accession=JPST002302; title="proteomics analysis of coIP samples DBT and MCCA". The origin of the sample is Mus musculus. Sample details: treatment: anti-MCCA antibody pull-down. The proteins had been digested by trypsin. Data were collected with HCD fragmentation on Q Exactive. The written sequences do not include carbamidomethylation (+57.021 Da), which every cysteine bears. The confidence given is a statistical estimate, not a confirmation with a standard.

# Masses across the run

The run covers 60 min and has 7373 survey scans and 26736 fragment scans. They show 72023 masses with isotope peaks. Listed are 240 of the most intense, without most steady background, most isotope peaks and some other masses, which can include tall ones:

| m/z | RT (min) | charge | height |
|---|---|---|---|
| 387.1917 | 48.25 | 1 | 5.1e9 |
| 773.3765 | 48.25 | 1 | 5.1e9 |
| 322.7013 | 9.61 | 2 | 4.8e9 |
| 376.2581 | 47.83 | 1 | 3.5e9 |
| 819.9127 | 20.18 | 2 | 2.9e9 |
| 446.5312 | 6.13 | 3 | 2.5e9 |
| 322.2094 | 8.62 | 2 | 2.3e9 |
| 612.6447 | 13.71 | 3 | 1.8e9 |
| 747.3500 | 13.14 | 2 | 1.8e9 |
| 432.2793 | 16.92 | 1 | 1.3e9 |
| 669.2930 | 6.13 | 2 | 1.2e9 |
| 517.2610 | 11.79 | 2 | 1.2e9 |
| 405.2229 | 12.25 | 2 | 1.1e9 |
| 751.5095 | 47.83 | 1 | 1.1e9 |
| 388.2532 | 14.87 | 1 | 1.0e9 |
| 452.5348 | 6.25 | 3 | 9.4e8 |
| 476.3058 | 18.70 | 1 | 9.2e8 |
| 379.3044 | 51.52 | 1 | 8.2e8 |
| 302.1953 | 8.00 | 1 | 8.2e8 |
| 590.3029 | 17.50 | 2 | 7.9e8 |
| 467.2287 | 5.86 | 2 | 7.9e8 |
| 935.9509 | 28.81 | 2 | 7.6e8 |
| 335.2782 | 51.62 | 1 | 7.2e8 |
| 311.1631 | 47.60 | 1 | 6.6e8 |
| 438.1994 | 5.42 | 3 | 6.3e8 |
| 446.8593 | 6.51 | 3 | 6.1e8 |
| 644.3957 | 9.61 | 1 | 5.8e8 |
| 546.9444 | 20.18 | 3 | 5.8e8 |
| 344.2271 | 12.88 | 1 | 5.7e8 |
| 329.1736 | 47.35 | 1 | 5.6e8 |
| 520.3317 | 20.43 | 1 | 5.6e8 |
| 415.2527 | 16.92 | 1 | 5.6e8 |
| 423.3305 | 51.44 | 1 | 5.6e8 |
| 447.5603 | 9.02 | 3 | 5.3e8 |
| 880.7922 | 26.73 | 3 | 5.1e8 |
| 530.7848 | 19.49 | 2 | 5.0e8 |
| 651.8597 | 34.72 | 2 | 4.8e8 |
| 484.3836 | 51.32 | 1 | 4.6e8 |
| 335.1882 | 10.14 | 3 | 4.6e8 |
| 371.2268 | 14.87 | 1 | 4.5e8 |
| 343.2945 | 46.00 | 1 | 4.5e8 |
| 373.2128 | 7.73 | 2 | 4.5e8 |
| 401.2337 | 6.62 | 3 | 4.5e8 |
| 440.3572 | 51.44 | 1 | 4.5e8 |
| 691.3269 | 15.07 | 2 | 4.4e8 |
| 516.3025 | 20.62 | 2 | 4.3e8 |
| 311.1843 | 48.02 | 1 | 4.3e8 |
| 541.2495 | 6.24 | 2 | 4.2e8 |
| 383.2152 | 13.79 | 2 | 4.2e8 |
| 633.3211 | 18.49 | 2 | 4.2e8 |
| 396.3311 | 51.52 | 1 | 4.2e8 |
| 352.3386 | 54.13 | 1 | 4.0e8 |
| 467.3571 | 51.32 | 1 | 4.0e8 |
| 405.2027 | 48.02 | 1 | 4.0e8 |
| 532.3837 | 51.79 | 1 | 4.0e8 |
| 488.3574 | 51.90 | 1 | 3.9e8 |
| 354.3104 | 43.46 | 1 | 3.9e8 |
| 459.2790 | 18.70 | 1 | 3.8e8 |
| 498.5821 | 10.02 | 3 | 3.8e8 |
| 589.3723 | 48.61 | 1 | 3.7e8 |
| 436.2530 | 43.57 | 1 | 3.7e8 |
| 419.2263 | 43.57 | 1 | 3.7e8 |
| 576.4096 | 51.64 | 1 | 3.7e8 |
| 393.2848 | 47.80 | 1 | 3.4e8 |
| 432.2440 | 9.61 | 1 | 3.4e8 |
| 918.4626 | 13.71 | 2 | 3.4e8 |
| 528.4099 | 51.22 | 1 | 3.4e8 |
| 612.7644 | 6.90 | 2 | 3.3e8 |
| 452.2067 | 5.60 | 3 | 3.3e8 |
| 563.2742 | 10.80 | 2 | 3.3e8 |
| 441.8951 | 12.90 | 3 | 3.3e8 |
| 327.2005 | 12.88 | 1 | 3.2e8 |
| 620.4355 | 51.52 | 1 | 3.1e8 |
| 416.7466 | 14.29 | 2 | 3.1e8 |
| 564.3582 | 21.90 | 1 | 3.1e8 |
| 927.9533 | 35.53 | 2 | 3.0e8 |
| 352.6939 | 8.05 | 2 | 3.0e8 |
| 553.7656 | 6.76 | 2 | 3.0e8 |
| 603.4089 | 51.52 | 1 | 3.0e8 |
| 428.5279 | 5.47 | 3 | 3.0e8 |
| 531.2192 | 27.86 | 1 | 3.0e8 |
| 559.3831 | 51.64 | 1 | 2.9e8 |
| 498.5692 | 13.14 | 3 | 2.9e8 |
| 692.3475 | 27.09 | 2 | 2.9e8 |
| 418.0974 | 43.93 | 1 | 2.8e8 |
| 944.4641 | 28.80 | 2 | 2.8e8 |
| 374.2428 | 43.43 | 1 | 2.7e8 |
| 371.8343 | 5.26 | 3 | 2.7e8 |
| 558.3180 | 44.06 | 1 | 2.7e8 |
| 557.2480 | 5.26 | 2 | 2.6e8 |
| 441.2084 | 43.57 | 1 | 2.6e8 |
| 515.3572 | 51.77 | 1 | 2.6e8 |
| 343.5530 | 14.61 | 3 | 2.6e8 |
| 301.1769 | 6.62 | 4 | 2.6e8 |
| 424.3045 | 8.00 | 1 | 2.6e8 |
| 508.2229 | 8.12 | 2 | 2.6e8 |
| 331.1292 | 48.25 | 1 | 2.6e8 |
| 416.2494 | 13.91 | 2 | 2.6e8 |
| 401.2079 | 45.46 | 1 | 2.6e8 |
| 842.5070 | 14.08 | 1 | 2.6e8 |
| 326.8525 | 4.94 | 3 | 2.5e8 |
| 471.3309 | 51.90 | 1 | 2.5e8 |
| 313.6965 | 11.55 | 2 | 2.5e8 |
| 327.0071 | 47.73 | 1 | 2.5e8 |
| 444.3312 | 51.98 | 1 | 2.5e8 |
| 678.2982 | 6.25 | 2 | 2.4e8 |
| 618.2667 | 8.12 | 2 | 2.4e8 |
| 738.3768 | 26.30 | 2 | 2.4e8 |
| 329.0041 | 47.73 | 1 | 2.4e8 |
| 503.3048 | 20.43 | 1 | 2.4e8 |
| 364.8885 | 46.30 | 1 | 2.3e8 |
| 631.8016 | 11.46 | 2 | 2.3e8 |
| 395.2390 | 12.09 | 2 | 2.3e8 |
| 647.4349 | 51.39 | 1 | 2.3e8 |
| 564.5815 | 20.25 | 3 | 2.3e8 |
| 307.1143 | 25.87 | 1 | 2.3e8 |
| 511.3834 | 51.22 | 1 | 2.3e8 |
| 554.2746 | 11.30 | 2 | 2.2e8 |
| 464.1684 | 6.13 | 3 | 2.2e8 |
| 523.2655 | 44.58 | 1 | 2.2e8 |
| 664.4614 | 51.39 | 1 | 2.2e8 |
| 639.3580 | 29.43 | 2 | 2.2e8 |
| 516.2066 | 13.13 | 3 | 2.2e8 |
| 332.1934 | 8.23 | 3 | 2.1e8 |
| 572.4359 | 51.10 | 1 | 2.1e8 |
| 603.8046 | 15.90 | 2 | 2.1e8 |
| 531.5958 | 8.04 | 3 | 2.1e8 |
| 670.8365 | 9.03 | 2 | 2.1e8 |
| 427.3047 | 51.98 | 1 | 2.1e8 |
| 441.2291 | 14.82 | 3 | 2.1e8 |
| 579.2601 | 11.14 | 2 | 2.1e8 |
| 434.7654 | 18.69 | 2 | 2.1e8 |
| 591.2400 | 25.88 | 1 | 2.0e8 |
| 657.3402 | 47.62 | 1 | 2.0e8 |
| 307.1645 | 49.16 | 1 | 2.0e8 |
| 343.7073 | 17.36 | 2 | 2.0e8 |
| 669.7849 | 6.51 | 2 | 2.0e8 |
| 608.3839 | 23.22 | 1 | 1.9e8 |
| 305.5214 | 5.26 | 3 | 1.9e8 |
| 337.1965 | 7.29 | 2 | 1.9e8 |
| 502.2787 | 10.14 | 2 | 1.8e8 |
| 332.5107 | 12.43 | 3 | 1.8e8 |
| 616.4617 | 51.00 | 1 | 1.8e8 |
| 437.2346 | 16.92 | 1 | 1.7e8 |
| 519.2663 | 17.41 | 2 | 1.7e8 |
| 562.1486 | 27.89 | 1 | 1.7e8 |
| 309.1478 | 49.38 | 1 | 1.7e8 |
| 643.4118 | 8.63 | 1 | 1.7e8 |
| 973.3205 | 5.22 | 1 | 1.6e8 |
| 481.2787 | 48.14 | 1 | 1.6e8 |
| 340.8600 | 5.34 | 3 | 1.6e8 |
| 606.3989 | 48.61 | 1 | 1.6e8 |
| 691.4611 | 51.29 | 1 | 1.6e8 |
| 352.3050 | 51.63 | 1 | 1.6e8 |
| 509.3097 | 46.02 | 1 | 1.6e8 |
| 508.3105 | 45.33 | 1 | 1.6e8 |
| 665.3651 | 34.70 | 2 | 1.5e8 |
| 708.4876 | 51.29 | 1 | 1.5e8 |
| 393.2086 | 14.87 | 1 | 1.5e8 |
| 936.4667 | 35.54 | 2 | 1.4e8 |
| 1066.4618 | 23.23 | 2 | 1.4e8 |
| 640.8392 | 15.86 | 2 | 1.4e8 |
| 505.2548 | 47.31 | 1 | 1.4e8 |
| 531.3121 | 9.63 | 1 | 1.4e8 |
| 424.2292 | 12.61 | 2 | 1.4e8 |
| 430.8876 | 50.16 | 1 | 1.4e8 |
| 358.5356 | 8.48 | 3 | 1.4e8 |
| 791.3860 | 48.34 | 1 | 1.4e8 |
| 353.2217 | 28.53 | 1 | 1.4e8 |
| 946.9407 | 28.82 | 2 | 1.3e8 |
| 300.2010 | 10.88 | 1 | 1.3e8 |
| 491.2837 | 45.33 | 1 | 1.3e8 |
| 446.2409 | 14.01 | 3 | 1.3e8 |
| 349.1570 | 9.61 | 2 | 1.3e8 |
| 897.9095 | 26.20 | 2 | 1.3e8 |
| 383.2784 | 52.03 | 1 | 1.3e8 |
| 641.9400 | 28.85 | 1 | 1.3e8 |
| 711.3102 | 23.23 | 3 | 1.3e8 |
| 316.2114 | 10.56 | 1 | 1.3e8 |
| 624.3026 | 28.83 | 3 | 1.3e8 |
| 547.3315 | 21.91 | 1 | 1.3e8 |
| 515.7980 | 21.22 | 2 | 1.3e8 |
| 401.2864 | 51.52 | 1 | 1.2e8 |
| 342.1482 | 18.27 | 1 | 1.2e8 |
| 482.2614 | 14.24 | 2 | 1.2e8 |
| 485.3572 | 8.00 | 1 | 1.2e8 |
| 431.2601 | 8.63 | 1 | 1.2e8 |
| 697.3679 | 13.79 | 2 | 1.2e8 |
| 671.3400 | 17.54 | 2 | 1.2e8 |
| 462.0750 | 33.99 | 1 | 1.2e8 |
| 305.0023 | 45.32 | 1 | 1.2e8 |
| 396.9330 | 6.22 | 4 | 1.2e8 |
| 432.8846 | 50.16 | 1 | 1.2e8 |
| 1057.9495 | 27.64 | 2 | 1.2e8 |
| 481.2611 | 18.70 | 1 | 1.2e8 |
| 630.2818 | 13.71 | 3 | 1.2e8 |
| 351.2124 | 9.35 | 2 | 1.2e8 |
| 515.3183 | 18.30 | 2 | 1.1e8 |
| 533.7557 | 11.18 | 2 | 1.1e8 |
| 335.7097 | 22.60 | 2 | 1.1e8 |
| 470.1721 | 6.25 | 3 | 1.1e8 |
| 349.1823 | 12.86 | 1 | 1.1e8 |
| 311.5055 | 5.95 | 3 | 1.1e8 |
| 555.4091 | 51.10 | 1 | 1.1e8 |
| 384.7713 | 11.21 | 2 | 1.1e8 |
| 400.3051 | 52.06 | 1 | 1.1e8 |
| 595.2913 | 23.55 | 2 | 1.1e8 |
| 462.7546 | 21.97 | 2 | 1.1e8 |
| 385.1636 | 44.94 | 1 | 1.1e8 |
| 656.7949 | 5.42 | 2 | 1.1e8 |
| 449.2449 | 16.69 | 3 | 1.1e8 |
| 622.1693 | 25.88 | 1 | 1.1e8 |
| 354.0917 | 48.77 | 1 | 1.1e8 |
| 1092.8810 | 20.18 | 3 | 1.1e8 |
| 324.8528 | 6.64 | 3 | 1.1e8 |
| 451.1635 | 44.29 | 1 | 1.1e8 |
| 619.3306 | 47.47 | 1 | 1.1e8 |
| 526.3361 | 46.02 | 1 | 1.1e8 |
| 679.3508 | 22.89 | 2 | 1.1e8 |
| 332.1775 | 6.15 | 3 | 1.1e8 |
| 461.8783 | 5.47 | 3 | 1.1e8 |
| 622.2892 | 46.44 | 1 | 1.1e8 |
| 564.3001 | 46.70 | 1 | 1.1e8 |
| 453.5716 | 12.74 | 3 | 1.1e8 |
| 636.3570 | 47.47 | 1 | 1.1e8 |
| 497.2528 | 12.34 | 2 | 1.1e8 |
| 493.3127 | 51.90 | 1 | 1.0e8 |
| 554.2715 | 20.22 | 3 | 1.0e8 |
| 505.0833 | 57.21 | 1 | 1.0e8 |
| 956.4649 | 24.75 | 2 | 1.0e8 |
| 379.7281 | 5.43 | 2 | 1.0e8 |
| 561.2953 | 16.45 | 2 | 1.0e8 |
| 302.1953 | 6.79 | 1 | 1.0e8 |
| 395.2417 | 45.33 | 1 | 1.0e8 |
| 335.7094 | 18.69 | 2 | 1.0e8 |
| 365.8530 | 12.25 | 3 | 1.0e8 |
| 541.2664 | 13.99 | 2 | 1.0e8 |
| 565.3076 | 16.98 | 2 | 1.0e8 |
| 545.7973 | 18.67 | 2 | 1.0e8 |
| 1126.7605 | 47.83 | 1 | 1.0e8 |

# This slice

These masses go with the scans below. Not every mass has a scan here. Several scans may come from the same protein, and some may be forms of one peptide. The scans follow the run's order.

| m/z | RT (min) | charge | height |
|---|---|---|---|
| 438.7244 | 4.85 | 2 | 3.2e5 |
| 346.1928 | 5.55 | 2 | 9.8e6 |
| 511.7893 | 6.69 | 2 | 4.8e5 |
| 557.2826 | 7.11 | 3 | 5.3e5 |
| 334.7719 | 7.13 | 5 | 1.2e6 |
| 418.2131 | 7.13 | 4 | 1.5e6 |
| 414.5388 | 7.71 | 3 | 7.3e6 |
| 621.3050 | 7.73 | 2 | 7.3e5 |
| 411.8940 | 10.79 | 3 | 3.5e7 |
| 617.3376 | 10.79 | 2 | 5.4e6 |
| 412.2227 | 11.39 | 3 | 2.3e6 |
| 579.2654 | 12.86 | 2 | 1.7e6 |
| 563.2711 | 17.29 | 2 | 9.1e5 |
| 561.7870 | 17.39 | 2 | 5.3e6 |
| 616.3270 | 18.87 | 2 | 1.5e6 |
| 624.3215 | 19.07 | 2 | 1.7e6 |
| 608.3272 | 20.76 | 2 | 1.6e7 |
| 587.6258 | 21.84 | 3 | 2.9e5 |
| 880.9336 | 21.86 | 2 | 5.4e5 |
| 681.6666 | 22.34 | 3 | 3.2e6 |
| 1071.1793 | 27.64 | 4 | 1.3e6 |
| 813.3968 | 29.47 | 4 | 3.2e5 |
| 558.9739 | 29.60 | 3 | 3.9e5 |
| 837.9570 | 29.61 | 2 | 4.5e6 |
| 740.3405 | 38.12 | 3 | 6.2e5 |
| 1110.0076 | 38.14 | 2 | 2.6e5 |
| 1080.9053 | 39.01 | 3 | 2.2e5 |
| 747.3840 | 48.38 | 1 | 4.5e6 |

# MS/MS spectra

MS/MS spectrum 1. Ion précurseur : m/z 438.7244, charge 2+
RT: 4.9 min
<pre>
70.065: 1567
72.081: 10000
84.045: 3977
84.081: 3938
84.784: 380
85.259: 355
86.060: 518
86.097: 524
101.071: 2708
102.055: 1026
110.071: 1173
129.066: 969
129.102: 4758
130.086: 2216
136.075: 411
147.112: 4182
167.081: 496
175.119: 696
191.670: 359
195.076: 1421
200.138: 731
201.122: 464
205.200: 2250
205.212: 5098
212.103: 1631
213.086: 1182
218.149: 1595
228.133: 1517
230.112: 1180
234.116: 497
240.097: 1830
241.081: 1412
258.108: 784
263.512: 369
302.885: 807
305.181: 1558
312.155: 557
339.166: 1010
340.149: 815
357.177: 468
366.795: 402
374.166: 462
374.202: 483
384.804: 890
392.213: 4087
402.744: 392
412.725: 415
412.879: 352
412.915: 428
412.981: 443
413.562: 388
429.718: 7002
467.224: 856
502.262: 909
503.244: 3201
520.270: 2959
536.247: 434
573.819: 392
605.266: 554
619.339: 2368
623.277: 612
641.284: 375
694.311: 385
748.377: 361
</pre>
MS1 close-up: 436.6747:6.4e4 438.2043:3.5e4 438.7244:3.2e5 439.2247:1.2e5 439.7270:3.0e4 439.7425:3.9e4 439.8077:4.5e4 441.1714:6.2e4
Putative IDs:
#1 QEVQSSAK	99%
Protein: Keratin, type I cytoskeletal 9 (KRT9, P35527, Homo sapiens) (or a close relative), a common contaminant
Assigned peaks: {"Imm-V": 72.081, "Imm-E-H2O": 84.045, "Imm-K-NH3": 84.081, "a1+": 101.071, "Imm-E": 102.055, "y1-H2O+": 129.102, "y1-NH3+": 130.086, "y1+": 147.112, "y2-H2O+": 200.138, "y2-NH3+": 201.122, "y2+": 218.149, "int(VQ)": 228.133, "a2+": 230.112, "b2-H2O+": 240.097, "b2-NH3+": 241.081, "b2+": 258.108, "y3+": 305.181, "b3-H2O+": 339.166, "b3-NH3+": 340.149, "b3+": 357.177, "int(QSSA)": 374.166, "y4-H2O+": 374.202, "y4+": 392.213, "precursor-H2O++": 429.718, "b4-H2O+": 467.224, "y5-H2O+": 502.262, "y5-NH3+": 503.244, "y5+": 520.270, "y6+": 619.339, "b6-H2O+": 641.284, "y7+": 748.377}

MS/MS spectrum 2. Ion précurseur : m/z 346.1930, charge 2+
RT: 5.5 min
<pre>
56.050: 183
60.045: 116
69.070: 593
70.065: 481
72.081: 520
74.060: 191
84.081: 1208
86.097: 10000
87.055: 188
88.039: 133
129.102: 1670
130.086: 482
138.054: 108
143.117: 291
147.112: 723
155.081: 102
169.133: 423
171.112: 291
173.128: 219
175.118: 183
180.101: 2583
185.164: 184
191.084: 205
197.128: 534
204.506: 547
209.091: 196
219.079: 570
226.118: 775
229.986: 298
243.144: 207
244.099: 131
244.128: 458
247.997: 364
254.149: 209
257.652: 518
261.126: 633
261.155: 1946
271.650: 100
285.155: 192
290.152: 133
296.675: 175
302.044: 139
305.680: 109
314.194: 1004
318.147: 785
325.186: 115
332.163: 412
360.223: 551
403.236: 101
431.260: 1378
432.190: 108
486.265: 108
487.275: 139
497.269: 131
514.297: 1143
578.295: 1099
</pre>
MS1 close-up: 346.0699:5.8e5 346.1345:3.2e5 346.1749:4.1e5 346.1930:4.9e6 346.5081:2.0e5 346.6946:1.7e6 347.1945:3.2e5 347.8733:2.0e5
Putative IDs:
#1 (+26)-VAAYGGK	30%
#2 something unlisted	70%
Protein: Basement membrane-specific heparan sulfate proteoglycan core protein (Hspg2, Q05793), if the peptide is right
Assigned peaks: {"Imm-V": 72.081, "Imm-K-NH3": 84.081, "y1-H2O+": 129.102, "y1-NH3+": 130.086, "y1+": 147.112, "a2+": 169.133, "b2+": 197.128, "y3-H2O+": 243.144, "y3-NH3+": 244.128, "y3+": 261.155}

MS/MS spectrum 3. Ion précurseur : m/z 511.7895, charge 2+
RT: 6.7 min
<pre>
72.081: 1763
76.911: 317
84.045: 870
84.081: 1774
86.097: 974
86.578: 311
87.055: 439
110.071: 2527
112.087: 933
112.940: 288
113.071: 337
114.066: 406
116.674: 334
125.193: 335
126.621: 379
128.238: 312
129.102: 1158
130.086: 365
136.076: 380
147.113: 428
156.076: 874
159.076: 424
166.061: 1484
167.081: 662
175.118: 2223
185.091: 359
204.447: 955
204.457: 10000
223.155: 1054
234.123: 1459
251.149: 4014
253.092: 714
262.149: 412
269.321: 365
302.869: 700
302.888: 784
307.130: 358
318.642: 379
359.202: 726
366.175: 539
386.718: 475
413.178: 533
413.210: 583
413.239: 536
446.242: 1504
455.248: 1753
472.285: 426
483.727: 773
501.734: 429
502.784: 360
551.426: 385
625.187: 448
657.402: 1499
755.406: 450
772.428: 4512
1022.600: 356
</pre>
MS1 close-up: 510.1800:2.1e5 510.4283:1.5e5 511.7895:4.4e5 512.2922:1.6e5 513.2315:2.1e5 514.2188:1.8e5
Putative IDs:
#1 LHN(deam)GKLPSR	99%
Protein: Basement membrane-specific heparan sulfate proteoglycan core protein (Hspg2, Q05793)
Assigned peaks: {"Imm-K-NH3": 84.081, "Imm-L/I": 86.097, "Imm-H": 110.071, "Imm-R-NH3": 112.087, "int(PS-H2O)": 167.081, "y1+": 175.118, "int(PS)": 185.091, "a2+": 223.155, "b2+": 251.149, "int(HN(deam))": 253.092, "y2+": 262.149, "y3+": 359.202, "b3+": 366.175, "y7++": 386.718, "y8-H2O++": 446.242, "y8++": 455.248, "y4+": 472.285, "precursor-H2O++": 502.784, "y6+": 657.402, "y7-NH3+": 755.406, "y7+": 772.428}

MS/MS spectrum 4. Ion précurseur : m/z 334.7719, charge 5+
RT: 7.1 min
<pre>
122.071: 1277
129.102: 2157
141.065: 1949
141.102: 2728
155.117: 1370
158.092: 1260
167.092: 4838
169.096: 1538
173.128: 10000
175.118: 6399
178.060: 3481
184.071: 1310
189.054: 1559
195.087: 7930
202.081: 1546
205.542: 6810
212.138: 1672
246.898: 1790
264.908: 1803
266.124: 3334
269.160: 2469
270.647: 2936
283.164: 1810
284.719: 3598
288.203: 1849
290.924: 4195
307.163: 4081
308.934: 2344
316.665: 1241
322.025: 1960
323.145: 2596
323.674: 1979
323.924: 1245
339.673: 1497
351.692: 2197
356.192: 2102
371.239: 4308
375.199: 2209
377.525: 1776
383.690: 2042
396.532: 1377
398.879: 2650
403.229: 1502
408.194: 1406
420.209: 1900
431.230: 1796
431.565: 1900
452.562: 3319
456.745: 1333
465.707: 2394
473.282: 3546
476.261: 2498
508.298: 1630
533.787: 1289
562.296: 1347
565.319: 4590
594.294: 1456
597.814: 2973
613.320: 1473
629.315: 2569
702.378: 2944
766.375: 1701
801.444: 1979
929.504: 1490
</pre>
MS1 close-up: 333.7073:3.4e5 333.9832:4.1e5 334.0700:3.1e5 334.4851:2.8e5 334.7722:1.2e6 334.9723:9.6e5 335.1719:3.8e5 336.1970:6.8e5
Putative IDs:
#1 GGSLPAGHQVHGHM(ox)LR	99%
Protein: Basement membrane-specific heparan sulfate proteoglycan core protein (Hspg2, Q05793)
Assigned peaks: {"y1-NH3+": 158.092, "y1+": 175.118, "b3-H2O+": 184.071, "b3+": 202.081, "y2+": 288.203, "y6-CH4SO++": 351.692, "y3-CH4SO+": 371.239, "y9+++": 377.525, "y6++": 383.690, "y10+++": 396.532, "y11+++": 420.209, "y12+++": 452.562, "y4-CH4SO+": 508.298, "y10-CH4SO++": 562.296, "y5-CH4SO+": 565.319, "y10++": 594.294, "y5+": 629.315, "y6-CH4SO+": 702.378, "y6+": 766.375, "y7-CH4SO+": 801.444, "y8-CH4SO+": 929.504}

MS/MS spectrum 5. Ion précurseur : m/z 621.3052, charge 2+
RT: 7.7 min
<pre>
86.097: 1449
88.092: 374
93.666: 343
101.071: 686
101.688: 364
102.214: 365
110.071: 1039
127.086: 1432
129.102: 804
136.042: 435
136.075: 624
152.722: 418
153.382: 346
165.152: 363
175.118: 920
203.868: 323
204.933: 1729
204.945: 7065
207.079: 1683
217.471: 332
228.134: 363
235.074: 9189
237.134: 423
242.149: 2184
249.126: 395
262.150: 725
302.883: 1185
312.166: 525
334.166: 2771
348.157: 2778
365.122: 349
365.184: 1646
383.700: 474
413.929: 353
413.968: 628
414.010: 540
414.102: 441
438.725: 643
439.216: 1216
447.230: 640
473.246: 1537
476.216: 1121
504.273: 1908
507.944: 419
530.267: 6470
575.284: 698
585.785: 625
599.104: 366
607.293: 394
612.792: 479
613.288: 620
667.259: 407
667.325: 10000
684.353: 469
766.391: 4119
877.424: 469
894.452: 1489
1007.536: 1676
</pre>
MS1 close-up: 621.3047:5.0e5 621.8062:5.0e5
Putative IDs:
#1 AM(diox)LQVHGGSGPR	90%
Protein: Basement membrane-specific heparan sulfate proteoglycan core protein (Hspg2, Q05793)
Assigned peaks: {"Imm-L/I": 86.097, "Imm-Q": 101.071, "Imm-H": 110.071, "y1+": 175.118, "a2+": 207.079, "int(QV)": 228.134, "b2+": 235.074, "int(VH)": 237.134, "int(LQ)": 242.149, "y3-NH3+": 312.166, "y7++": 334.166, "b3+": 348.157, "y8++": 383.700, "y9-H2O++": 438.725, "y9-NH3++": 439.216, "y5+": 473.246, "b4+": 476.216, "y10++": 504.273, "y6+": 530.267, "b5+": 575.284, "y11++": 585.785, "precursor-NH3++": 612.792, "precursor-NH3++ M+1": 613.288, "y7+": 667.325, "y8+": 766.391, "y9-NH3+": 877.424, "y9+": 894.452, "y10+": 1007.536}

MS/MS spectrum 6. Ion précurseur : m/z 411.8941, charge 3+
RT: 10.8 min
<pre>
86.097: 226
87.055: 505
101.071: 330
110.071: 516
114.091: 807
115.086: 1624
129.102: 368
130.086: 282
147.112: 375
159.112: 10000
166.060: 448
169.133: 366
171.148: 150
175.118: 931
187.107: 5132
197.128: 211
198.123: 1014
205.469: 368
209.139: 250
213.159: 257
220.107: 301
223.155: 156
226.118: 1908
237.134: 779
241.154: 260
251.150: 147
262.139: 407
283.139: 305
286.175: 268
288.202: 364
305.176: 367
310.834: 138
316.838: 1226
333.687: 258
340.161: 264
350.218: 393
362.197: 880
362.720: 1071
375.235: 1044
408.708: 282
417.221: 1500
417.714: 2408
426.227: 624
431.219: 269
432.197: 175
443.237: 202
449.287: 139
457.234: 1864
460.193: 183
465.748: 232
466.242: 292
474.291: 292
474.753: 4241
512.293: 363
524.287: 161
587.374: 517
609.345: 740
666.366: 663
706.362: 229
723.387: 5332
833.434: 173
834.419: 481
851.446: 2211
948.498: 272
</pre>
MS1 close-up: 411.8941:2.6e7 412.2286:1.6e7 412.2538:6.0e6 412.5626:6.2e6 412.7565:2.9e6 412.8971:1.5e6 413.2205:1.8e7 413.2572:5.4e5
Putative IDs:
#1 SVVPQGGPHSLR	99%
Protein: Basement membrane-specific heparan sulfate proteoglycan core protein (Hspg2, Q05793)
Assigned peaks: {"Imm-L/I": 86.097, "Imm-Q": 101.071, "Imm-H": 110.071, "a2+": 159.112, "int(VP-CO)": 169.133, "y1+": 175.118, "b2+": 187.107, "int(VP)": 197.128, "int(PQ-CO)": 198.123, "int(PQ)": 226.118, "int(PQG)": 283.139, "b3+": 286.175, "y2+": 288.202, "y5++": 305.176, "y9+++": 316.838, "y6++": 333.687, "int(PQGG)": 340.161, "y7++": 362.197, "y3+": 375.235, "y8-H2O++": 417.221, "y8-NH3++": 417.714, "y8++": 426.227, "y9-H2O++": 465.748, "y9-NH3++": 466.242, "y9++": 474.753, "y4+": 512.293, "y10++": 524.287, "y5+": 609.345, "y6+": 666.366, "y7-NH3+": 706.362, "y7+": 723.387, "y8-H2O+": 833.434, "y8-NH3+": 834.419, "y8+": 851.446, "y9+": 948.498}

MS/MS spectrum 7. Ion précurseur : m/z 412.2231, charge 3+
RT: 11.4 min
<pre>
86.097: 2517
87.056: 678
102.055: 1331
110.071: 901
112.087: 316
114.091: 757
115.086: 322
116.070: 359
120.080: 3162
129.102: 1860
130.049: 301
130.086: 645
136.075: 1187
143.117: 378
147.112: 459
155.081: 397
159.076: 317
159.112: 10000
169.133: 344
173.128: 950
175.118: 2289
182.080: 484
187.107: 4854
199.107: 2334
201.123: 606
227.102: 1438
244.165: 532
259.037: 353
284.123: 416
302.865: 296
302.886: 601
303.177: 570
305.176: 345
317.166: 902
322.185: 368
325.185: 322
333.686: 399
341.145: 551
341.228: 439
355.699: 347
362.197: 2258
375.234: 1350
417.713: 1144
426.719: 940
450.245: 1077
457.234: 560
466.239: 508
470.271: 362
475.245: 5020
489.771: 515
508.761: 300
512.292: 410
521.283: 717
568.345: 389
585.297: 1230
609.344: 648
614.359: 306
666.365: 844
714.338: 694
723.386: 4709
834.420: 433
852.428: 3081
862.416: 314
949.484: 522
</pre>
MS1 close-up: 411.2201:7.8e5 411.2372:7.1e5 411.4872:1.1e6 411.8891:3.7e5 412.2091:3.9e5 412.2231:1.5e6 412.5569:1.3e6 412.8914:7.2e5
Compared with scan 6, the neutral mass is about 0.99 Da heavier. Shared peaks include scan 6's y3+, y4+, y5+, y5++, y6+, y6++, y7+ and y7++. Moved by the same mass, divided by the ion's charge: scan 6's y8+ to 852.428, y8++ to 426.719, y9+ to 949.484, y9++ to 475.245, y9+++ to 317.166.
Putative IDs:
#1 SVVPQ(deam)GGPHSLR	99%
Protein: Basement membrane-specific heparan sulfate proteoglycan core protein (Hspg2, Q05793)
Assigned peaks: {"Imm-L/I": 86.097, "Imm-H": 110.071, "Imm-R-NH3": 112.087, "int(GP)": 155.081, "a2+": 159.112, "int(SL-CO)": 173.128, "y1+": 175.118, "b2+": 187.107, "int(PQ(deam)-CO)": 199.107, "int(SL)": 201.123, "int(PQ(deam))": 227.102, "int(PQ(deam)G)": 284.123, "y5++": 305.176, "y9+++": 317.166, "y6++": 333.686, "int(PQ(deam)GG)": 341.145, "y7++": 362.197, "y3+": 375.234, "y8-H2O++": 417.713, "y8++": 426.719, "y9-H2O++": 466.239, "y9++": 475.245, "y4+": 512.292, "y5+": 609.344, "y6+": 666.365, "y7+": 723.386, "y8-H2O+": 834.420, "y8+": 852.428, "y9+": 949.484}

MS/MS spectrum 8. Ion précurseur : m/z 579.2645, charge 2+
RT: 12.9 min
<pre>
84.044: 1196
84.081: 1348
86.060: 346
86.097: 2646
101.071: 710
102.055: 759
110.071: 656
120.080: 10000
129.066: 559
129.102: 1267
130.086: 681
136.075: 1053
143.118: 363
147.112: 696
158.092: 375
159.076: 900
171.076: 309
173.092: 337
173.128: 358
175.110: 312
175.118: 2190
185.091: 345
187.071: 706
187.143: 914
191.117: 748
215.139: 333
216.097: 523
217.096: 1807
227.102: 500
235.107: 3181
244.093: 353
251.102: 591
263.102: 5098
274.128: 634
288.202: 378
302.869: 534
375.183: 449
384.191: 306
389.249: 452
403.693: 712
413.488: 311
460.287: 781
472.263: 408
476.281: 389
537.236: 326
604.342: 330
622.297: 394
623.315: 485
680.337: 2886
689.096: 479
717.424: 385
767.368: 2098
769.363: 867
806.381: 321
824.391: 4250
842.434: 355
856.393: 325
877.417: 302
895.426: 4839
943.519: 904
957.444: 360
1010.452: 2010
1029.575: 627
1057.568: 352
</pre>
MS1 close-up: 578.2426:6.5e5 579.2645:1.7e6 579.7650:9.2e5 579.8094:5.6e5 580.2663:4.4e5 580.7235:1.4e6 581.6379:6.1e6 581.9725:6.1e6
Putative IDs:
#1 FDAGSGM(diox)ATIR	90%
Protein: Basement membrane-specific heparan sulfate proteoglycan core protein (Hspg2, Q05793)
Assigned peaks: {"Imm-L/I": 86.097, "int(AG-CO)": 101.071, "Imm-F": 120.080, "int(AG)": 129.066, "y1-NH3+": 158.092, "int(DA-CO)": 159.076, "int(AT)": 173.092, "y1+": 175.118, "int(DA)": 187.071, "int(TI-CO)": 187.143, "int(TI)": 215.139, "int(AGS)": 216.097, "a2+": 235.107, "int(DAG)": 244.093, "b2+": 263.102, "y2+": 288.202, "y7-H2O++": 375.183, "y7++": 384.191, "y3+": 389.249, "y8-H2O++": 403.693, "y4+": 460.287, "y5+": 623.315, "y6+": 680.337, "y7+": 767.368, "y8-H2O+": 806.381, "y8+": 824.391, "y9-H2O+": 877.417, "y9+": 895.426, "y10+": 1010.452}

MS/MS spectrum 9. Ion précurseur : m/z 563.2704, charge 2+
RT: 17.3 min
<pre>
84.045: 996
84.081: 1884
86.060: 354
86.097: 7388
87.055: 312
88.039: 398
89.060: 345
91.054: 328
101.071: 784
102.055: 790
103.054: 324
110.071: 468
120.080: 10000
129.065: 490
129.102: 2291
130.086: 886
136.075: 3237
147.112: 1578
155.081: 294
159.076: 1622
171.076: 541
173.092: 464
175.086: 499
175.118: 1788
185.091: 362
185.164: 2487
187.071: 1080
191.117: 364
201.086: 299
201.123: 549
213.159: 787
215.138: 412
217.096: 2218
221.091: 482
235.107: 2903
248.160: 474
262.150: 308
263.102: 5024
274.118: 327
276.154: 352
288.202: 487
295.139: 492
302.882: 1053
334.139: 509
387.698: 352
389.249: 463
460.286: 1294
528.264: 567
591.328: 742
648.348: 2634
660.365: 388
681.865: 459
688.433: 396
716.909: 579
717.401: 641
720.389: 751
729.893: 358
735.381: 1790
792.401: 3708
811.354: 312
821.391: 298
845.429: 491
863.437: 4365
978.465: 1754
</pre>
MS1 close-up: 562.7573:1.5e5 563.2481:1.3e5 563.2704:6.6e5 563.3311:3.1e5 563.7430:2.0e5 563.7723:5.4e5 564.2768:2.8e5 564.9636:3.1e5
Compared with scan 8, the neutral mass is about 31.99 Da lighter. Recurring here: scan 8's b2+, y1+, y2+, y3+ and y4+. Moved by the same mass: scan 8's y5+ to 591.328, y6+ to 648.348, y7+ to 735.381, y8+ to 792.401, y9+ to 863.437.
Putative IDs:
#1 FDAGSGMATIR	99%
Protein: Basement membrane-specific heparan sulfate proteoglycan core protein (Hspg2, Q05793)
Assigned peaks: {"Imm-L/I": 86.097, "Imm-D": 88.039, "int(AG-CO)": 101.071, "Imm-F": 120.080, "int(AG)": 129.065, "int(AT-H2O)": 155.081, "int(DA-CO)": 159.076, "int(AT)": 173.092, "y1+": 175.118, "int(DA)": 187.071, "int(TI)": 215.138, "a2+": 235.107, "b2+": 263.102, "y2+": 288.202, "b3+": 334.139, "y8-H2O++": 387.698, "y3+": 389.249, "y4+": 460.286, "y5+": 591.328, "y6+": 648.348, "y7+": 735.381, "y8+": 792.401, "y9-H2O+": 845.429, "y9+": 863.437, "y10+": 978.465}

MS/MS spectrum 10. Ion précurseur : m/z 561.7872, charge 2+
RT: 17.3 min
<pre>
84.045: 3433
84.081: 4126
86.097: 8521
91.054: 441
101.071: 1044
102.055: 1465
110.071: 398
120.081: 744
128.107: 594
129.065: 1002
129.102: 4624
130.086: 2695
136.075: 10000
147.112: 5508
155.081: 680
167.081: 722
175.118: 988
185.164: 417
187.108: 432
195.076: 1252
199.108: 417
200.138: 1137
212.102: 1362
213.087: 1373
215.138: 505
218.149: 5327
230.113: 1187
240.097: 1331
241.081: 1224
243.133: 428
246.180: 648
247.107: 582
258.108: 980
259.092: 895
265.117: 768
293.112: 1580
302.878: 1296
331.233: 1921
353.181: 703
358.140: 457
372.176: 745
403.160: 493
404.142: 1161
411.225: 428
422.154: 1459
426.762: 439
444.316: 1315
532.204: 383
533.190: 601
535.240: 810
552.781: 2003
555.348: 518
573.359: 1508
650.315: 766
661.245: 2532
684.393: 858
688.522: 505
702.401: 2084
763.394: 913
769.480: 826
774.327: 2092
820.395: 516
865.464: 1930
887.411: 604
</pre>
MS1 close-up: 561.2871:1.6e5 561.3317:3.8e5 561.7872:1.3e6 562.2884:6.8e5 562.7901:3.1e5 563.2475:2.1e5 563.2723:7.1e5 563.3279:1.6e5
Putative IDs:
#1 QEYEQ(deam)LIAK	99%
Protein: Keratin, type I cytoskeletal 9 (KRT9, P35527, Homo sapiens) (or a close relative), a common contaminant
Assigned peaks: {"Imm-E-H2O": 84.045, "Imm-K-NH3": 84.081, "Imm-L/I": 86.097, "a1+": 101.071, "Imm-E": 102.055, "y1-H2O+": 129.102, "y1-NH3+": 130.086, "Imm-Y": 136.075, "y1+": 147.112, "y2-H2O+": 200.138, "int(Q(deam)L-CO)": 215.138, "y2+": 218.149, "a2+": 230.113, "b2-H2O+": 240.097, "b2-NH3+": 241.081, "int(Q(deam)L)": 243.133, "b2+": 258.108, "int(EQ(deam))": 259.092, "int(EY-CO)": 265.117, "int(EY)": 293.112, "y3+": 331.233, "int(EQ(deam)L)": 372.176, "b3-H2O+": 403.160, "b3-NH3+": 404.142, "int(EYE)": 422.154, "y4+": 444.316, "b4-H2O+": 532.204, "b4-NH3+": 533.190, "int(YEQ(deam)L)": 535.240, "precursor-H2O++": 552.781, "y5+": 573.359, "b5-H2O+": 661.245, "y6-H2O+": 684.393, "y6+": 702.401, "b6-H2O+": 774.327, "y7+": 865.464, "b7-H2O+": 887.411}

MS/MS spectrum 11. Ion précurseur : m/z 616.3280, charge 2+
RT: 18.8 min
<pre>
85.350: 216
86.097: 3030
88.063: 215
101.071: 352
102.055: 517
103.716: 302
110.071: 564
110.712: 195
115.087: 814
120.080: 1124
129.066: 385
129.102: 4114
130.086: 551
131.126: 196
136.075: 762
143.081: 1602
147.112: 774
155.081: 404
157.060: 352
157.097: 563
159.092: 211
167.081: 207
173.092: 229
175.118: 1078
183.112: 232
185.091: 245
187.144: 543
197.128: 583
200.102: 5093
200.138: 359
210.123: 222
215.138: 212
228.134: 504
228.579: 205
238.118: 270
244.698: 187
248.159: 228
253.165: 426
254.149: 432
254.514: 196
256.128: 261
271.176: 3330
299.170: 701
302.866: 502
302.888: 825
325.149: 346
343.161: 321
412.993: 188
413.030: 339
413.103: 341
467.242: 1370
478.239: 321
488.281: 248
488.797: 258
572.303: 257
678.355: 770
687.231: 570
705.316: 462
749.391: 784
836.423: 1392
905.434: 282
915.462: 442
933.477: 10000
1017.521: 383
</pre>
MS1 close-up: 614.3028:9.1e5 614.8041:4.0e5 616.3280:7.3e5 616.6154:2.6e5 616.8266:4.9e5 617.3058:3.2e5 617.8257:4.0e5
Putative IDs:
#1 AAGVPSASITW(ox)R	40%
#2 something unlisted	60%
Protein: Basement membrane-specific heparan sulfate proteoglycan core protein (Hspg2, Q05793), if the peptide is right
Assigned peaks: {"Imm-L/I": 86.097, "int(AG-CO)": 101.071, "a2+": 115.087, "int(AG)": 129.066, "int(GV-CO)": 129.102, "b2+": 143.081, "int(GV)": 157.097, "Imm-W": 159.092, "int(PS-H2O)": 167.081, "y1+": 175.118, "int(PS)": 185.091, "int(IT-CO)": 187.144, "int(VP)": 197.128, "b3+": 200.102, "int(IT)": 215.138, "int(AGV)": 228.134, "int(PSA-H2O)": 238.118, "int(GVP)": 254.149, "int(PSA)": 256.128, "a4+": 271.176, "b4+": 299.170, "int(PSAS)": 343.161, "y8++": 467.242, "y3+": 478.239, "y5+": 678.355, "y6+": 749.391, "y7+": 836.423, "y8-H2O+": 915.462, "y8+": 933.477}

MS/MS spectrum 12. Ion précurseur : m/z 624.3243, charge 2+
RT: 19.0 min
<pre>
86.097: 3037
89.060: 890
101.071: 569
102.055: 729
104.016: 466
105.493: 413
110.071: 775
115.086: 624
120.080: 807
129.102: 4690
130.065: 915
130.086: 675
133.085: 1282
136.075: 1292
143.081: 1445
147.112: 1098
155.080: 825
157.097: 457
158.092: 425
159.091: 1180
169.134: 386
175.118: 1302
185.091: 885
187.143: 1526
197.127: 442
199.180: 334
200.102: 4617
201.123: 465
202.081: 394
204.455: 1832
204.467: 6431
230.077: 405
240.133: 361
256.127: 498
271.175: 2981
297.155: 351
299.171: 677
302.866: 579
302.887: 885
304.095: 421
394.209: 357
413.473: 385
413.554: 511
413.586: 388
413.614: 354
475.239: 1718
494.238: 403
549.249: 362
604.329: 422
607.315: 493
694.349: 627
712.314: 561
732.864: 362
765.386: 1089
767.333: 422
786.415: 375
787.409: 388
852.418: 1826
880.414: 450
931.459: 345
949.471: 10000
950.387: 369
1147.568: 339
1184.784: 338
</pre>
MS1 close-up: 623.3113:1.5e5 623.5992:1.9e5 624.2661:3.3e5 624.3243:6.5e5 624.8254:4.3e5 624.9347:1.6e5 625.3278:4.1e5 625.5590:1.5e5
Putative IDs:
#1 AAGVPSASITW(diox)R	90%
Protein: Basement membrane-specific heparan sulfate proteoglycan core protein (Hspg2, Q05793)
Assigned peaks: {"Imm-L/I": 86.097, "a2+": 115.086, "int(GV-CO)": 129.102, "b2+": 143.081, "int(GV)": 157.097, "y1-NH3+": 158.092, "Imm-W": 159.091, "int(VP-CO)": 169.134, "y1+": 175.118, "int(PS)": 185.091, "int(VP)": 197.127, "b3+": 200.102, "int(SI)": 201.123, "int(PSA)": 256.127, "a4+": 271.175, "b4+": 299.171, "y8++": 475.239, "y3+": 494.238, "y4+": 607.315, "y5+": 694.349, "y6+": 765.386, "y7+": 852.418, "y8-H2O+": 931.459, "y8+": 949.471}

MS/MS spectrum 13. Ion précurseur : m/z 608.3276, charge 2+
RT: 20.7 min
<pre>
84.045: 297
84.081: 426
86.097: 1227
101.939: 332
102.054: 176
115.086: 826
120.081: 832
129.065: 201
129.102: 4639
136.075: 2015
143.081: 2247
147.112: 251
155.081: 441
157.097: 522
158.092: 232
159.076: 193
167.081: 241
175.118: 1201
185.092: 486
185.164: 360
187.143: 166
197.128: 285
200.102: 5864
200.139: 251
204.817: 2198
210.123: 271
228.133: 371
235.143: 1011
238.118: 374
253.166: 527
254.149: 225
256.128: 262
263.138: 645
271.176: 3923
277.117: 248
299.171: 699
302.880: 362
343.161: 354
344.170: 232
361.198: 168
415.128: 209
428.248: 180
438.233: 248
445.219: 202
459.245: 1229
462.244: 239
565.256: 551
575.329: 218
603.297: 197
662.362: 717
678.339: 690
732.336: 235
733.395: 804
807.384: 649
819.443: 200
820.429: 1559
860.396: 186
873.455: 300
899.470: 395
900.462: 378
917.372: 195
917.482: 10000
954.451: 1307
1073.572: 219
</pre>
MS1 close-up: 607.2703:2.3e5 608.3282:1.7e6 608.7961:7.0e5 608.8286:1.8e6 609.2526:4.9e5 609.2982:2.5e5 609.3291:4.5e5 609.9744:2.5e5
Compared with scan 12, the neutral mass is about 31.99 Da lighter. The peaks in common include that scan's b2+, b3+, b4+ and y1+. Shifted by that mass: that scan's y3+ to 462.244, y4+ to 575.329, y5+ to 662.362, y6+ to 733.395, y7+ to 820.429.
Putative IDs:
#1 AAGVPSASITWR	99%
Protein: Basement membrane-specific heparan sulfate proteoglycan core protein (Hspg2, Q05793)
Assigned peaks: {"Imm-L/I": 86.097, "a2+": 115.086, "int(AG)": 129.065, "int(GV-CO)": 129.102, "b2+": 143.081, "int(GV)": 157.097, "y1-NH3+": 158.092, "int(SA)": 159.076, "int(PS-H2O)": 167.081, "y1+": 175.118, "int(PS)": 185.092, "int(VP)": 197.128, "b3+": 200.102, "int(AGV)": 228.133, "int(PSA-H2O)": 238.118, "int(GVP)": 254.149, "int(PSA)": 256.128, "a4+": 271.176, "b4+": 299.171, "int(PSAS)": 343.161, "y2-NH3+": 344.170, "y2+": 361.198, "y3-NH3+": 445.219, "y8++": 459.245, "y3+": 462.244, "y4+": 575.329, "y5+": 662.362, "y6+": 733.395, "y7+": 820.429, "y8-H2O+": 899.470, "y8-NH3+": 900.462, "y8+": 917.482, "y10+": 1073.572}

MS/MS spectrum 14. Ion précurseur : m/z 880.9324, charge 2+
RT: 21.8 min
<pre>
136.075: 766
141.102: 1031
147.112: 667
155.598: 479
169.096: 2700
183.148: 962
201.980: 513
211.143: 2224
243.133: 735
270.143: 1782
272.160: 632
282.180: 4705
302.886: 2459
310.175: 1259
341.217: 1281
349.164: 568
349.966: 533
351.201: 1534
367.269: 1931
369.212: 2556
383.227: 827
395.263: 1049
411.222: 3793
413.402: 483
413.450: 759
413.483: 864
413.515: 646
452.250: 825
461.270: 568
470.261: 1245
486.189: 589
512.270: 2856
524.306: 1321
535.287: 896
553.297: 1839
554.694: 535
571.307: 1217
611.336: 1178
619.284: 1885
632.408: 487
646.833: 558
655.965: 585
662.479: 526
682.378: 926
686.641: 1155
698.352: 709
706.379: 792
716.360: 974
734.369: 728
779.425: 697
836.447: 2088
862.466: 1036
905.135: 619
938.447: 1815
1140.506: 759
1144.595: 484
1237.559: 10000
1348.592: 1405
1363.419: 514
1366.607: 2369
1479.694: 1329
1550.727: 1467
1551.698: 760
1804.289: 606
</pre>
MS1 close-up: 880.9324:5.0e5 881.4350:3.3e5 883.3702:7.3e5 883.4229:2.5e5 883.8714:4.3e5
Putative IDs:
#1 LPAIEPSDQGQYLCR(me)	90%
Protein: Basement membrane-specific heparan sulfate proteoglycan core protein (Hspg2, Q05793)
Assigned peaks: {"Imm-Y": 136.075, "a2+": 183.148, "b2+": 211.143, "b3+": 282.180, "y2+": 349.164, "a4+": 367.269, "b4+": 395.263, "int(PAIE)": 411.222, "b5+": 524.306, "y10++": 619.284, "y7+": 938.447, "y9+": 1140.506, "y10+": 1237.559, "y11-H2O+": 1348.592, "y11+": 1366.607, "y12+": 1479.694, "y13+": 1550.727}

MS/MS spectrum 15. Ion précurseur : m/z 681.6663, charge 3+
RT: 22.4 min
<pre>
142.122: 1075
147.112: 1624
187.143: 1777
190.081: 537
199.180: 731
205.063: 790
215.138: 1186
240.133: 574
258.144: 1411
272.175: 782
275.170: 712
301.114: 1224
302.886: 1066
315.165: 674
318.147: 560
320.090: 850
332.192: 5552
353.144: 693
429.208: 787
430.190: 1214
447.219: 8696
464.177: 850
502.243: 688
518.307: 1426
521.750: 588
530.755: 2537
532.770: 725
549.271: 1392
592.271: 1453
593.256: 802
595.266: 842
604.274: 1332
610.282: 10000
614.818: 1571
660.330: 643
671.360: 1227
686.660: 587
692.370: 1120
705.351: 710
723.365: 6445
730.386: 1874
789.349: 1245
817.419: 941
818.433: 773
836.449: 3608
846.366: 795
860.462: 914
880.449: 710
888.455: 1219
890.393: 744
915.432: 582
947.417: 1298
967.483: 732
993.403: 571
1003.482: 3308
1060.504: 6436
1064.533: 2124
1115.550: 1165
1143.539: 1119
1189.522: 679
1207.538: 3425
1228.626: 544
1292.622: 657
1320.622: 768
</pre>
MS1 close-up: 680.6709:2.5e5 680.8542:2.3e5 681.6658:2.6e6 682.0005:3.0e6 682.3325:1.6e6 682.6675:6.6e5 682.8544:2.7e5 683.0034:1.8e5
Putative IDs:
#1 ITFRPDSADGM(ox)LLYN(deam)GQK	99%
Protein: Basement membrane-specific heparan sulfate proteoglycan core protein (Hspg2, Q05793)
Assigned peaks: {"y1+": 147.112, "a2+": 187.143, "int(GM(ox))": 205.063, "b2+": 215.138, "y2-NH3+": 258.144, "y2+": 275.170, "int(N(deam)GQ)": 301.114, "y3-NH3+": 315.165, "int(GM(ox)L)": 318.147, "int(DGM(ox))": 320.090, "y3+": 332.192, "y4-H2O+": 429.208, "y4-NH3+": 430.190, "y4+": 447.219, "int(YN(deam)GQ)": 464.177, "b9++": 502.243, "b4+": 518.307, "b10-H2O++": 521.750, "b10++": 530.755, "y5-NH3+": 593.256, "b11-H2O++": 595.266, "b11++": 604.274, "y5+": 610.282, "precursor-CH4SO+++": 660.330, "y6+": 723.365, "b6+": 730.386, "b7+": 817.419, "y7+": 836.449, "a8+": 860.462, "b8+": 888.455, "b9+": 1003.482, "b10+": 1060.504, "b11-CH4SO+": 1143.539, "b11-H2O+": 1189.522, "b11+": 1207.538, "a12+": 1292.622, "b12+": 1320.622}

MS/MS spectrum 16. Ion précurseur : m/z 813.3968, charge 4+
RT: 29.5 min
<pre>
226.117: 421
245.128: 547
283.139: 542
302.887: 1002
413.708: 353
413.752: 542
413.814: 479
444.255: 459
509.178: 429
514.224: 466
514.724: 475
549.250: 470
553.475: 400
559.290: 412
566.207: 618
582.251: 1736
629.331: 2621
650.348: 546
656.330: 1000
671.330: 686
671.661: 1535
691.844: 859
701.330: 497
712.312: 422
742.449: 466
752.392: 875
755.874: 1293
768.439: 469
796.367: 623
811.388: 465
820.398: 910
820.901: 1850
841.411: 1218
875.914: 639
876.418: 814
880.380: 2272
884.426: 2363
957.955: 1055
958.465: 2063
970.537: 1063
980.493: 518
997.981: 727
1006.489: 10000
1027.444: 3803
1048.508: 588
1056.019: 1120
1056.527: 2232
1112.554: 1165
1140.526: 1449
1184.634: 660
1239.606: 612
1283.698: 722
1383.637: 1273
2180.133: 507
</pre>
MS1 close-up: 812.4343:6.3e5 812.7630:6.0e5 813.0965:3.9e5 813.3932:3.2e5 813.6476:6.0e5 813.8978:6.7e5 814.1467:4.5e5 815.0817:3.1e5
Putative IDs:
#1 DPSPGQPSNFIVPFQEQAWQRPDGQPATR	98%
Protein: Basement membrane-specific heparan sulfate proteoglycan core protein (Hspg2, Q05793)
Assigned peaks: {"int(QP)": 226.117, "int(PF)": 245.128, "int(PGQ)": 283.139, "y4+": 444.255, "b6+": 582.251, "y6+": 629.331, "y11++": 656.330, "y17+++": 671.330, "y17+++ M+1": 671.661, "y12++": 691.844, "y13++": 755.874, "y14-H2O++": 811.388, "y14++": 820.398, "y8+": 841.411, "y15-NH3++": 875.914, "y15-NH3++ M+1": 876.418, "b9+": 880.380, "y15++": 884.426, "y16++": 957.955, "y16++ M+1": 958.465, "y9-NH3+": 980.493, "y17-NH3++": 997.981, "y17++": 1006.489, "b10+": 1027.444, "y18++": 1056.019, "y18++ M+1": 1056.527, "y19++": 1112.554, "b11+": 1140.526, "b12+": 1239.606}

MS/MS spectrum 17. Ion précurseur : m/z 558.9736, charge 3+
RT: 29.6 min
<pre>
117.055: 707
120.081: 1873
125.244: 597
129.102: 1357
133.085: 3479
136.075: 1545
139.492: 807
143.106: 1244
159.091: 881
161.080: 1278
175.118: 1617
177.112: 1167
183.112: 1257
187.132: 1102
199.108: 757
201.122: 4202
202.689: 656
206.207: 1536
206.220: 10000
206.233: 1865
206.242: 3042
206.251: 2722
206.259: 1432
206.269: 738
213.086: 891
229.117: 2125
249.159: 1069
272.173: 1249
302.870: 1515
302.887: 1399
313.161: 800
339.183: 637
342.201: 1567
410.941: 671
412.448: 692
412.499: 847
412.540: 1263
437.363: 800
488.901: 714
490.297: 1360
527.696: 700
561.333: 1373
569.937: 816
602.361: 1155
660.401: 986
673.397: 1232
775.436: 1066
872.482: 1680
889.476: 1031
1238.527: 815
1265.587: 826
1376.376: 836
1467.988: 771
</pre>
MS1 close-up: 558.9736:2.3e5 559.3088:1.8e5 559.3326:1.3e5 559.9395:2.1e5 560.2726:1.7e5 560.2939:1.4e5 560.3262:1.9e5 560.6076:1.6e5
Putative IDs:
#1 DIIYIGGAPDVATLTR	99%
Protein: Basement membrane-specific heparan sulfate proteoglycan core protein (Hspg2, Q05793)
Assigned peaks: {"Imm-Y": 136.075, "y1+": 175.118, "a2+": 201.122, "b2+": 229.117, "b3+": 342.201, "y4+": 490.297, "y5+": 561.333, "y6+": 660.401, "y8+": 872.482}

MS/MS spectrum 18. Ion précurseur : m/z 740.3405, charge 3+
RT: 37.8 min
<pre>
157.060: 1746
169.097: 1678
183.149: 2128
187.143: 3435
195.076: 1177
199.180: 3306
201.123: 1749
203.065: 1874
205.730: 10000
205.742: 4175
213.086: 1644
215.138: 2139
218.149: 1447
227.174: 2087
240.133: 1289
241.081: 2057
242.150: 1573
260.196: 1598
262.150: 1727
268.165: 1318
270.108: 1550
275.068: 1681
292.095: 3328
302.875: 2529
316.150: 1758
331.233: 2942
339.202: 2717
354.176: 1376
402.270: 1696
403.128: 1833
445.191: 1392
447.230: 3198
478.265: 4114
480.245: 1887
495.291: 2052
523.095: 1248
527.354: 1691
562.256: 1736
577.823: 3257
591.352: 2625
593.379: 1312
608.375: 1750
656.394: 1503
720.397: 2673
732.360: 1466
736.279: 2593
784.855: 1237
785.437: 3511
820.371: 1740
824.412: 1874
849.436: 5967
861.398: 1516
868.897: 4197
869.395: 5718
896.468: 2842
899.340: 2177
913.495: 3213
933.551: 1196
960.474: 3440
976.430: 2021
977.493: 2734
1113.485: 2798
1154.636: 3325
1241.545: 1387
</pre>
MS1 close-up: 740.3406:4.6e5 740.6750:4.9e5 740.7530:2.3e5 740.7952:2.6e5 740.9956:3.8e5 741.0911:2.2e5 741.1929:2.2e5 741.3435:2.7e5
Putative IDs:
#1 SDLEM(diox)QYETLQEELM(ox)ALK	85%
#2 something unlisted	15%
Protein: Keratin, type I cytoskeletal 9 (KRT9, P35527, Homo sapiens) (or a close relative), a common contaminant
Assigned peaks: {"b2+": 203.065, "y2+": 260.196, "b3+": 316.150, "y3+": 331.233, "b4+": 445.191, "y4+": 478.265, "y8-H2O++": 480.245, "y5-CH4SO+": 527.354, "y5+": 591.352, "y6-CH4SO+": 656.394, "y6+": 720.397, "b6+": 736.279, "y7-CH4SO+": 785.437, "y7+": 849.436, "b7+": 899.340, "y8-CH4SO+": 913.495, "y8-NH3+": 960.474, "y8+": 977.493}

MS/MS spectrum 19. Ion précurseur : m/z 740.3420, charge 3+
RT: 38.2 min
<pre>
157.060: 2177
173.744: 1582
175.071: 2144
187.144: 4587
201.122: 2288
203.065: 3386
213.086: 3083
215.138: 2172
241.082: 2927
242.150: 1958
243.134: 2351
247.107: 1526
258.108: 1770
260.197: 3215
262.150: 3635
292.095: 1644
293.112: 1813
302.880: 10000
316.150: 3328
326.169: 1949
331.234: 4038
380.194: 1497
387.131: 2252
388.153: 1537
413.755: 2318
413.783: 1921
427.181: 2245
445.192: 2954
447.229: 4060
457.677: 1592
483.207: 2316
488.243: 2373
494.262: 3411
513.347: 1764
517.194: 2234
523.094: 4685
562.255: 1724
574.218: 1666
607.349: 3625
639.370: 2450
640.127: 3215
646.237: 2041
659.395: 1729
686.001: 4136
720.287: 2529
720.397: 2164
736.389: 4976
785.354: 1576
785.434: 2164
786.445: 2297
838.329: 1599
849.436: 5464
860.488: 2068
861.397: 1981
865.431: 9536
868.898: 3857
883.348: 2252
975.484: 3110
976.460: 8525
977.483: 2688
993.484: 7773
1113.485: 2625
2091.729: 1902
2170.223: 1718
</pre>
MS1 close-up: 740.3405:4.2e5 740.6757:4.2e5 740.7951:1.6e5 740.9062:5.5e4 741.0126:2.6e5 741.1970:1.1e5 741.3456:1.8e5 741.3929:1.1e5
The same precursor as scan 18 and at about the same time. A modification may sit on another residue here, which would move the fragments between the two sites. The peaks in common include scan 18's b2+, b3+, b4+, y2+ and y3+.
Putative IDs:
#1 SDLEM(ox)QYETLQEELM(diox)ALK	90%
Protein: Keratin, type I cytoskeletal 9 (KRT9, P35527, Homo sapiens) (or a close relative), a common contaminant
Assigned peaks: {"a2+": 175.071, "b2+": 203.065, "y2+": 260.197, "b3+": 316.150, "y3+": 331.234, "b4-H2O+": 427.181, "b4+": 445.192, "y8-H2O++": 488.243, "y4+": 494.262, "b5-H2O+": 574.218, "y5+": 607.349, "b6+": 720.287, "y6+": 736.389, "y7+": 865.431, "b7+": 883.348, "y8-H2O+": 975.484, "y8-NH3+": 976.460, "y8+": 993.484}

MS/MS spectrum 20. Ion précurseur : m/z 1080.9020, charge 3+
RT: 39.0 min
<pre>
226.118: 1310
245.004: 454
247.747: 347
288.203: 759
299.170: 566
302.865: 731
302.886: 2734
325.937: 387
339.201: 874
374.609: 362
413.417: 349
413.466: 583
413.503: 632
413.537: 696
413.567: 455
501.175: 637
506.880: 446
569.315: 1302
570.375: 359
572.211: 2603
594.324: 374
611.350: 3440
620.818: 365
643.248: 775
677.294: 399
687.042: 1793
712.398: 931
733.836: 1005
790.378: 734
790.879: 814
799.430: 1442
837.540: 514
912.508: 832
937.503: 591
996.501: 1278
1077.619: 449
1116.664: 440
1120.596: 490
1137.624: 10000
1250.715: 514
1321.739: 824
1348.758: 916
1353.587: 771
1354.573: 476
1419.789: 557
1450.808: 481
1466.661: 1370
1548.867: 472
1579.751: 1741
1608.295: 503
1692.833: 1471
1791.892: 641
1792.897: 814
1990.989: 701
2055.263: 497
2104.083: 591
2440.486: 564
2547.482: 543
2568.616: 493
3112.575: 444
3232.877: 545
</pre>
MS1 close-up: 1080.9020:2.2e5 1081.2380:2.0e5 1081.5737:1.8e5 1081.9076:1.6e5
Putative IDs:
#1 CAATN(-nh3)AAGTTQSHVLLLVQALPQISTPPEIR	65%
#2 something unlisted	35%
Protein: Basement membrane-specific heparan sulfate proteoglycan core protein (Hspg2, Q05793), if the peptide is right
Assigned peaks: {"int(PQ)": 226.118, "y2+": 288.203, "int(VQA)": 299.170, "int(LPQ)": 339.201, "b5+": 501.175, "y10++": 569.315, "b6+": 572.211, "y5-NH3+": 594.324, "y5+": 611.350, "b7+": 643.248, "b14++": 677.294, "y6+": 712.398, "b15++": 733.836, "b16++": 790.378, "b16++ M+1": 790.879, "y7+": 799.430, "y8+": 912.508, "y10-NH3+": 1120.596, "y10+": 1137.624, "y11+": 1250.715, "y12+": 1321.739, "b14+": 1353.587, "b15+": 1466.661, "y14+": 1548.867, "b16+": 1579.751, "b17+": 1692.833, "b18+": 1791.892, "b18+ M+1": 1792.897, "b20+": 1990.989, "b21+": 2104.083}

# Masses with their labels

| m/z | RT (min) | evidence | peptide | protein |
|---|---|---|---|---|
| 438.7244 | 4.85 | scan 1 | QEVQSSAK | KRT9 of Homo sapiens (or a close relative), a contaminant |
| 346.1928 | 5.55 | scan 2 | (+26)-VAAYGGK (only a guess) | Hspg2, if the peptide is right |
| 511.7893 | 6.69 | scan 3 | LHN(deam)GKLPSR | Hspg2 |
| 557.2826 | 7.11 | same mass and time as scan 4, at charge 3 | GGSLPAGHQVHGHM(ox)LR | Hspg2 |
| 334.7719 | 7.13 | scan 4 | GGSLPAGHQVHGHM(ox)LR | Hspg2 |
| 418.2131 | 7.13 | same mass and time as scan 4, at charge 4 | GGSLPAGHQVHGHM(ox)LR | Hspg2 |
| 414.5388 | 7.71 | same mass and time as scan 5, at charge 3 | AM(diox)LQVHGGSGPR | Hspg2 |
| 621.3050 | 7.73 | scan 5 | AM(diox)LQVHGGSGPR | Hspg2 |
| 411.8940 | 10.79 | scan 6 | SVVPQGGPHSLR | Hspg2 |
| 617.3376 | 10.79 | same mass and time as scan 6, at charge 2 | SVVPQGGPHSLR | Hspg2 |
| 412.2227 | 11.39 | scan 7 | SVVPQ(deam)GGPHSLR | Hspg2 |
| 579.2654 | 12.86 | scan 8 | FDAGSGM(diox)ATIR | Hspg2 |
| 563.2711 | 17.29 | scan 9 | FDAGSGMATIR | Hspg2 |
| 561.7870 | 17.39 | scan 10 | QEYEQ(deam)LIAK | KRT9 of Homo sapiens (or a close relative), a contaminant |
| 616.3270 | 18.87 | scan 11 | AAGVPSASITW(ox)R (only a guess) | Hspg2, if the peptide is right |
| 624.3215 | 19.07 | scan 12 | AAGVPSASITW(diox)R | Hspg2 |
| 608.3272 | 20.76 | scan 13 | AAGVPSASITWR | Hspg2 |
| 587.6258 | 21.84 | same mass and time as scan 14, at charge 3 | LPAIEPSDQGQYLCR(me) | Hspg2 |
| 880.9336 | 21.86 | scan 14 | LPAIEPSDQGQYLCR(me) | Hspg2 |
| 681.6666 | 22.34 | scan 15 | ITFRPDSADGM(ox)LLYN(deam)GQK | Hspg2 |
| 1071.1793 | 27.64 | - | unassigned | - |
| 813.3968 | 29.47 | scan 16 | DPSPGQPSNFIVPFQEQAWQRPDGQPATR | Hspg2 |
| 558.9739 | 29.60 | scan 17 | DIIYIGGAPDVATLTR | Hspg2 |
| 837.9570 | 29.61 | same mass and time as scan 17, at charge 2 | DIIYIGGAPDVATLTR | Hspg2 |
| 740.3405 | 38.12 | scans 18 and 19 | SDLEM(ox)QYETLQEELM(diox)ALK | KRT9 of Homo sapiens (or a close relative), a contaminant |
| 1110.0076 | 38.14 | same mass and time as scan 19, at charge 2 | SDLEM(ox)QYETLQEELM(diox)ALK | KRT9 of Homo sapiens (or a close relative), a contaminant |
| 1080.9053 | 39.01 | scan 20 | CAATN(-nh3)AAGTTQSHVLLLVQALPQISTPPEIR (uncertain) | Hspg2, if the peptide is right |
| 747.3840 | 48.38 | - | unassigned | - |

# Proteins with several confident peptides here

- Scans 1, 10, 18 and 19: 3 peptides of Keratin, type I cytoskeletal 9 (KRT9, P35527, Homo sapiens), a common contaminant. These scans cover residues 272-289, 328-336 and 361-368 of its 623 residues.
- Scans 3, 4, 5, 6, 7, 8, 9, 12, 13, 14, 15, 16 and 17: 10 peptides of Basement membrane-specific heparan sulfate proteoglycan core protein (Hspg2, Q05793). These scans cover residues 1046-1074, 1685-1696, 1808-1816, 1919-1933, 1945-1956, 1978-1989, 2186-2201, 3011-3028, 3055-3065 and 3646-3661 of its 3707 residues. Scans 2, 11 and 20 may belong here too.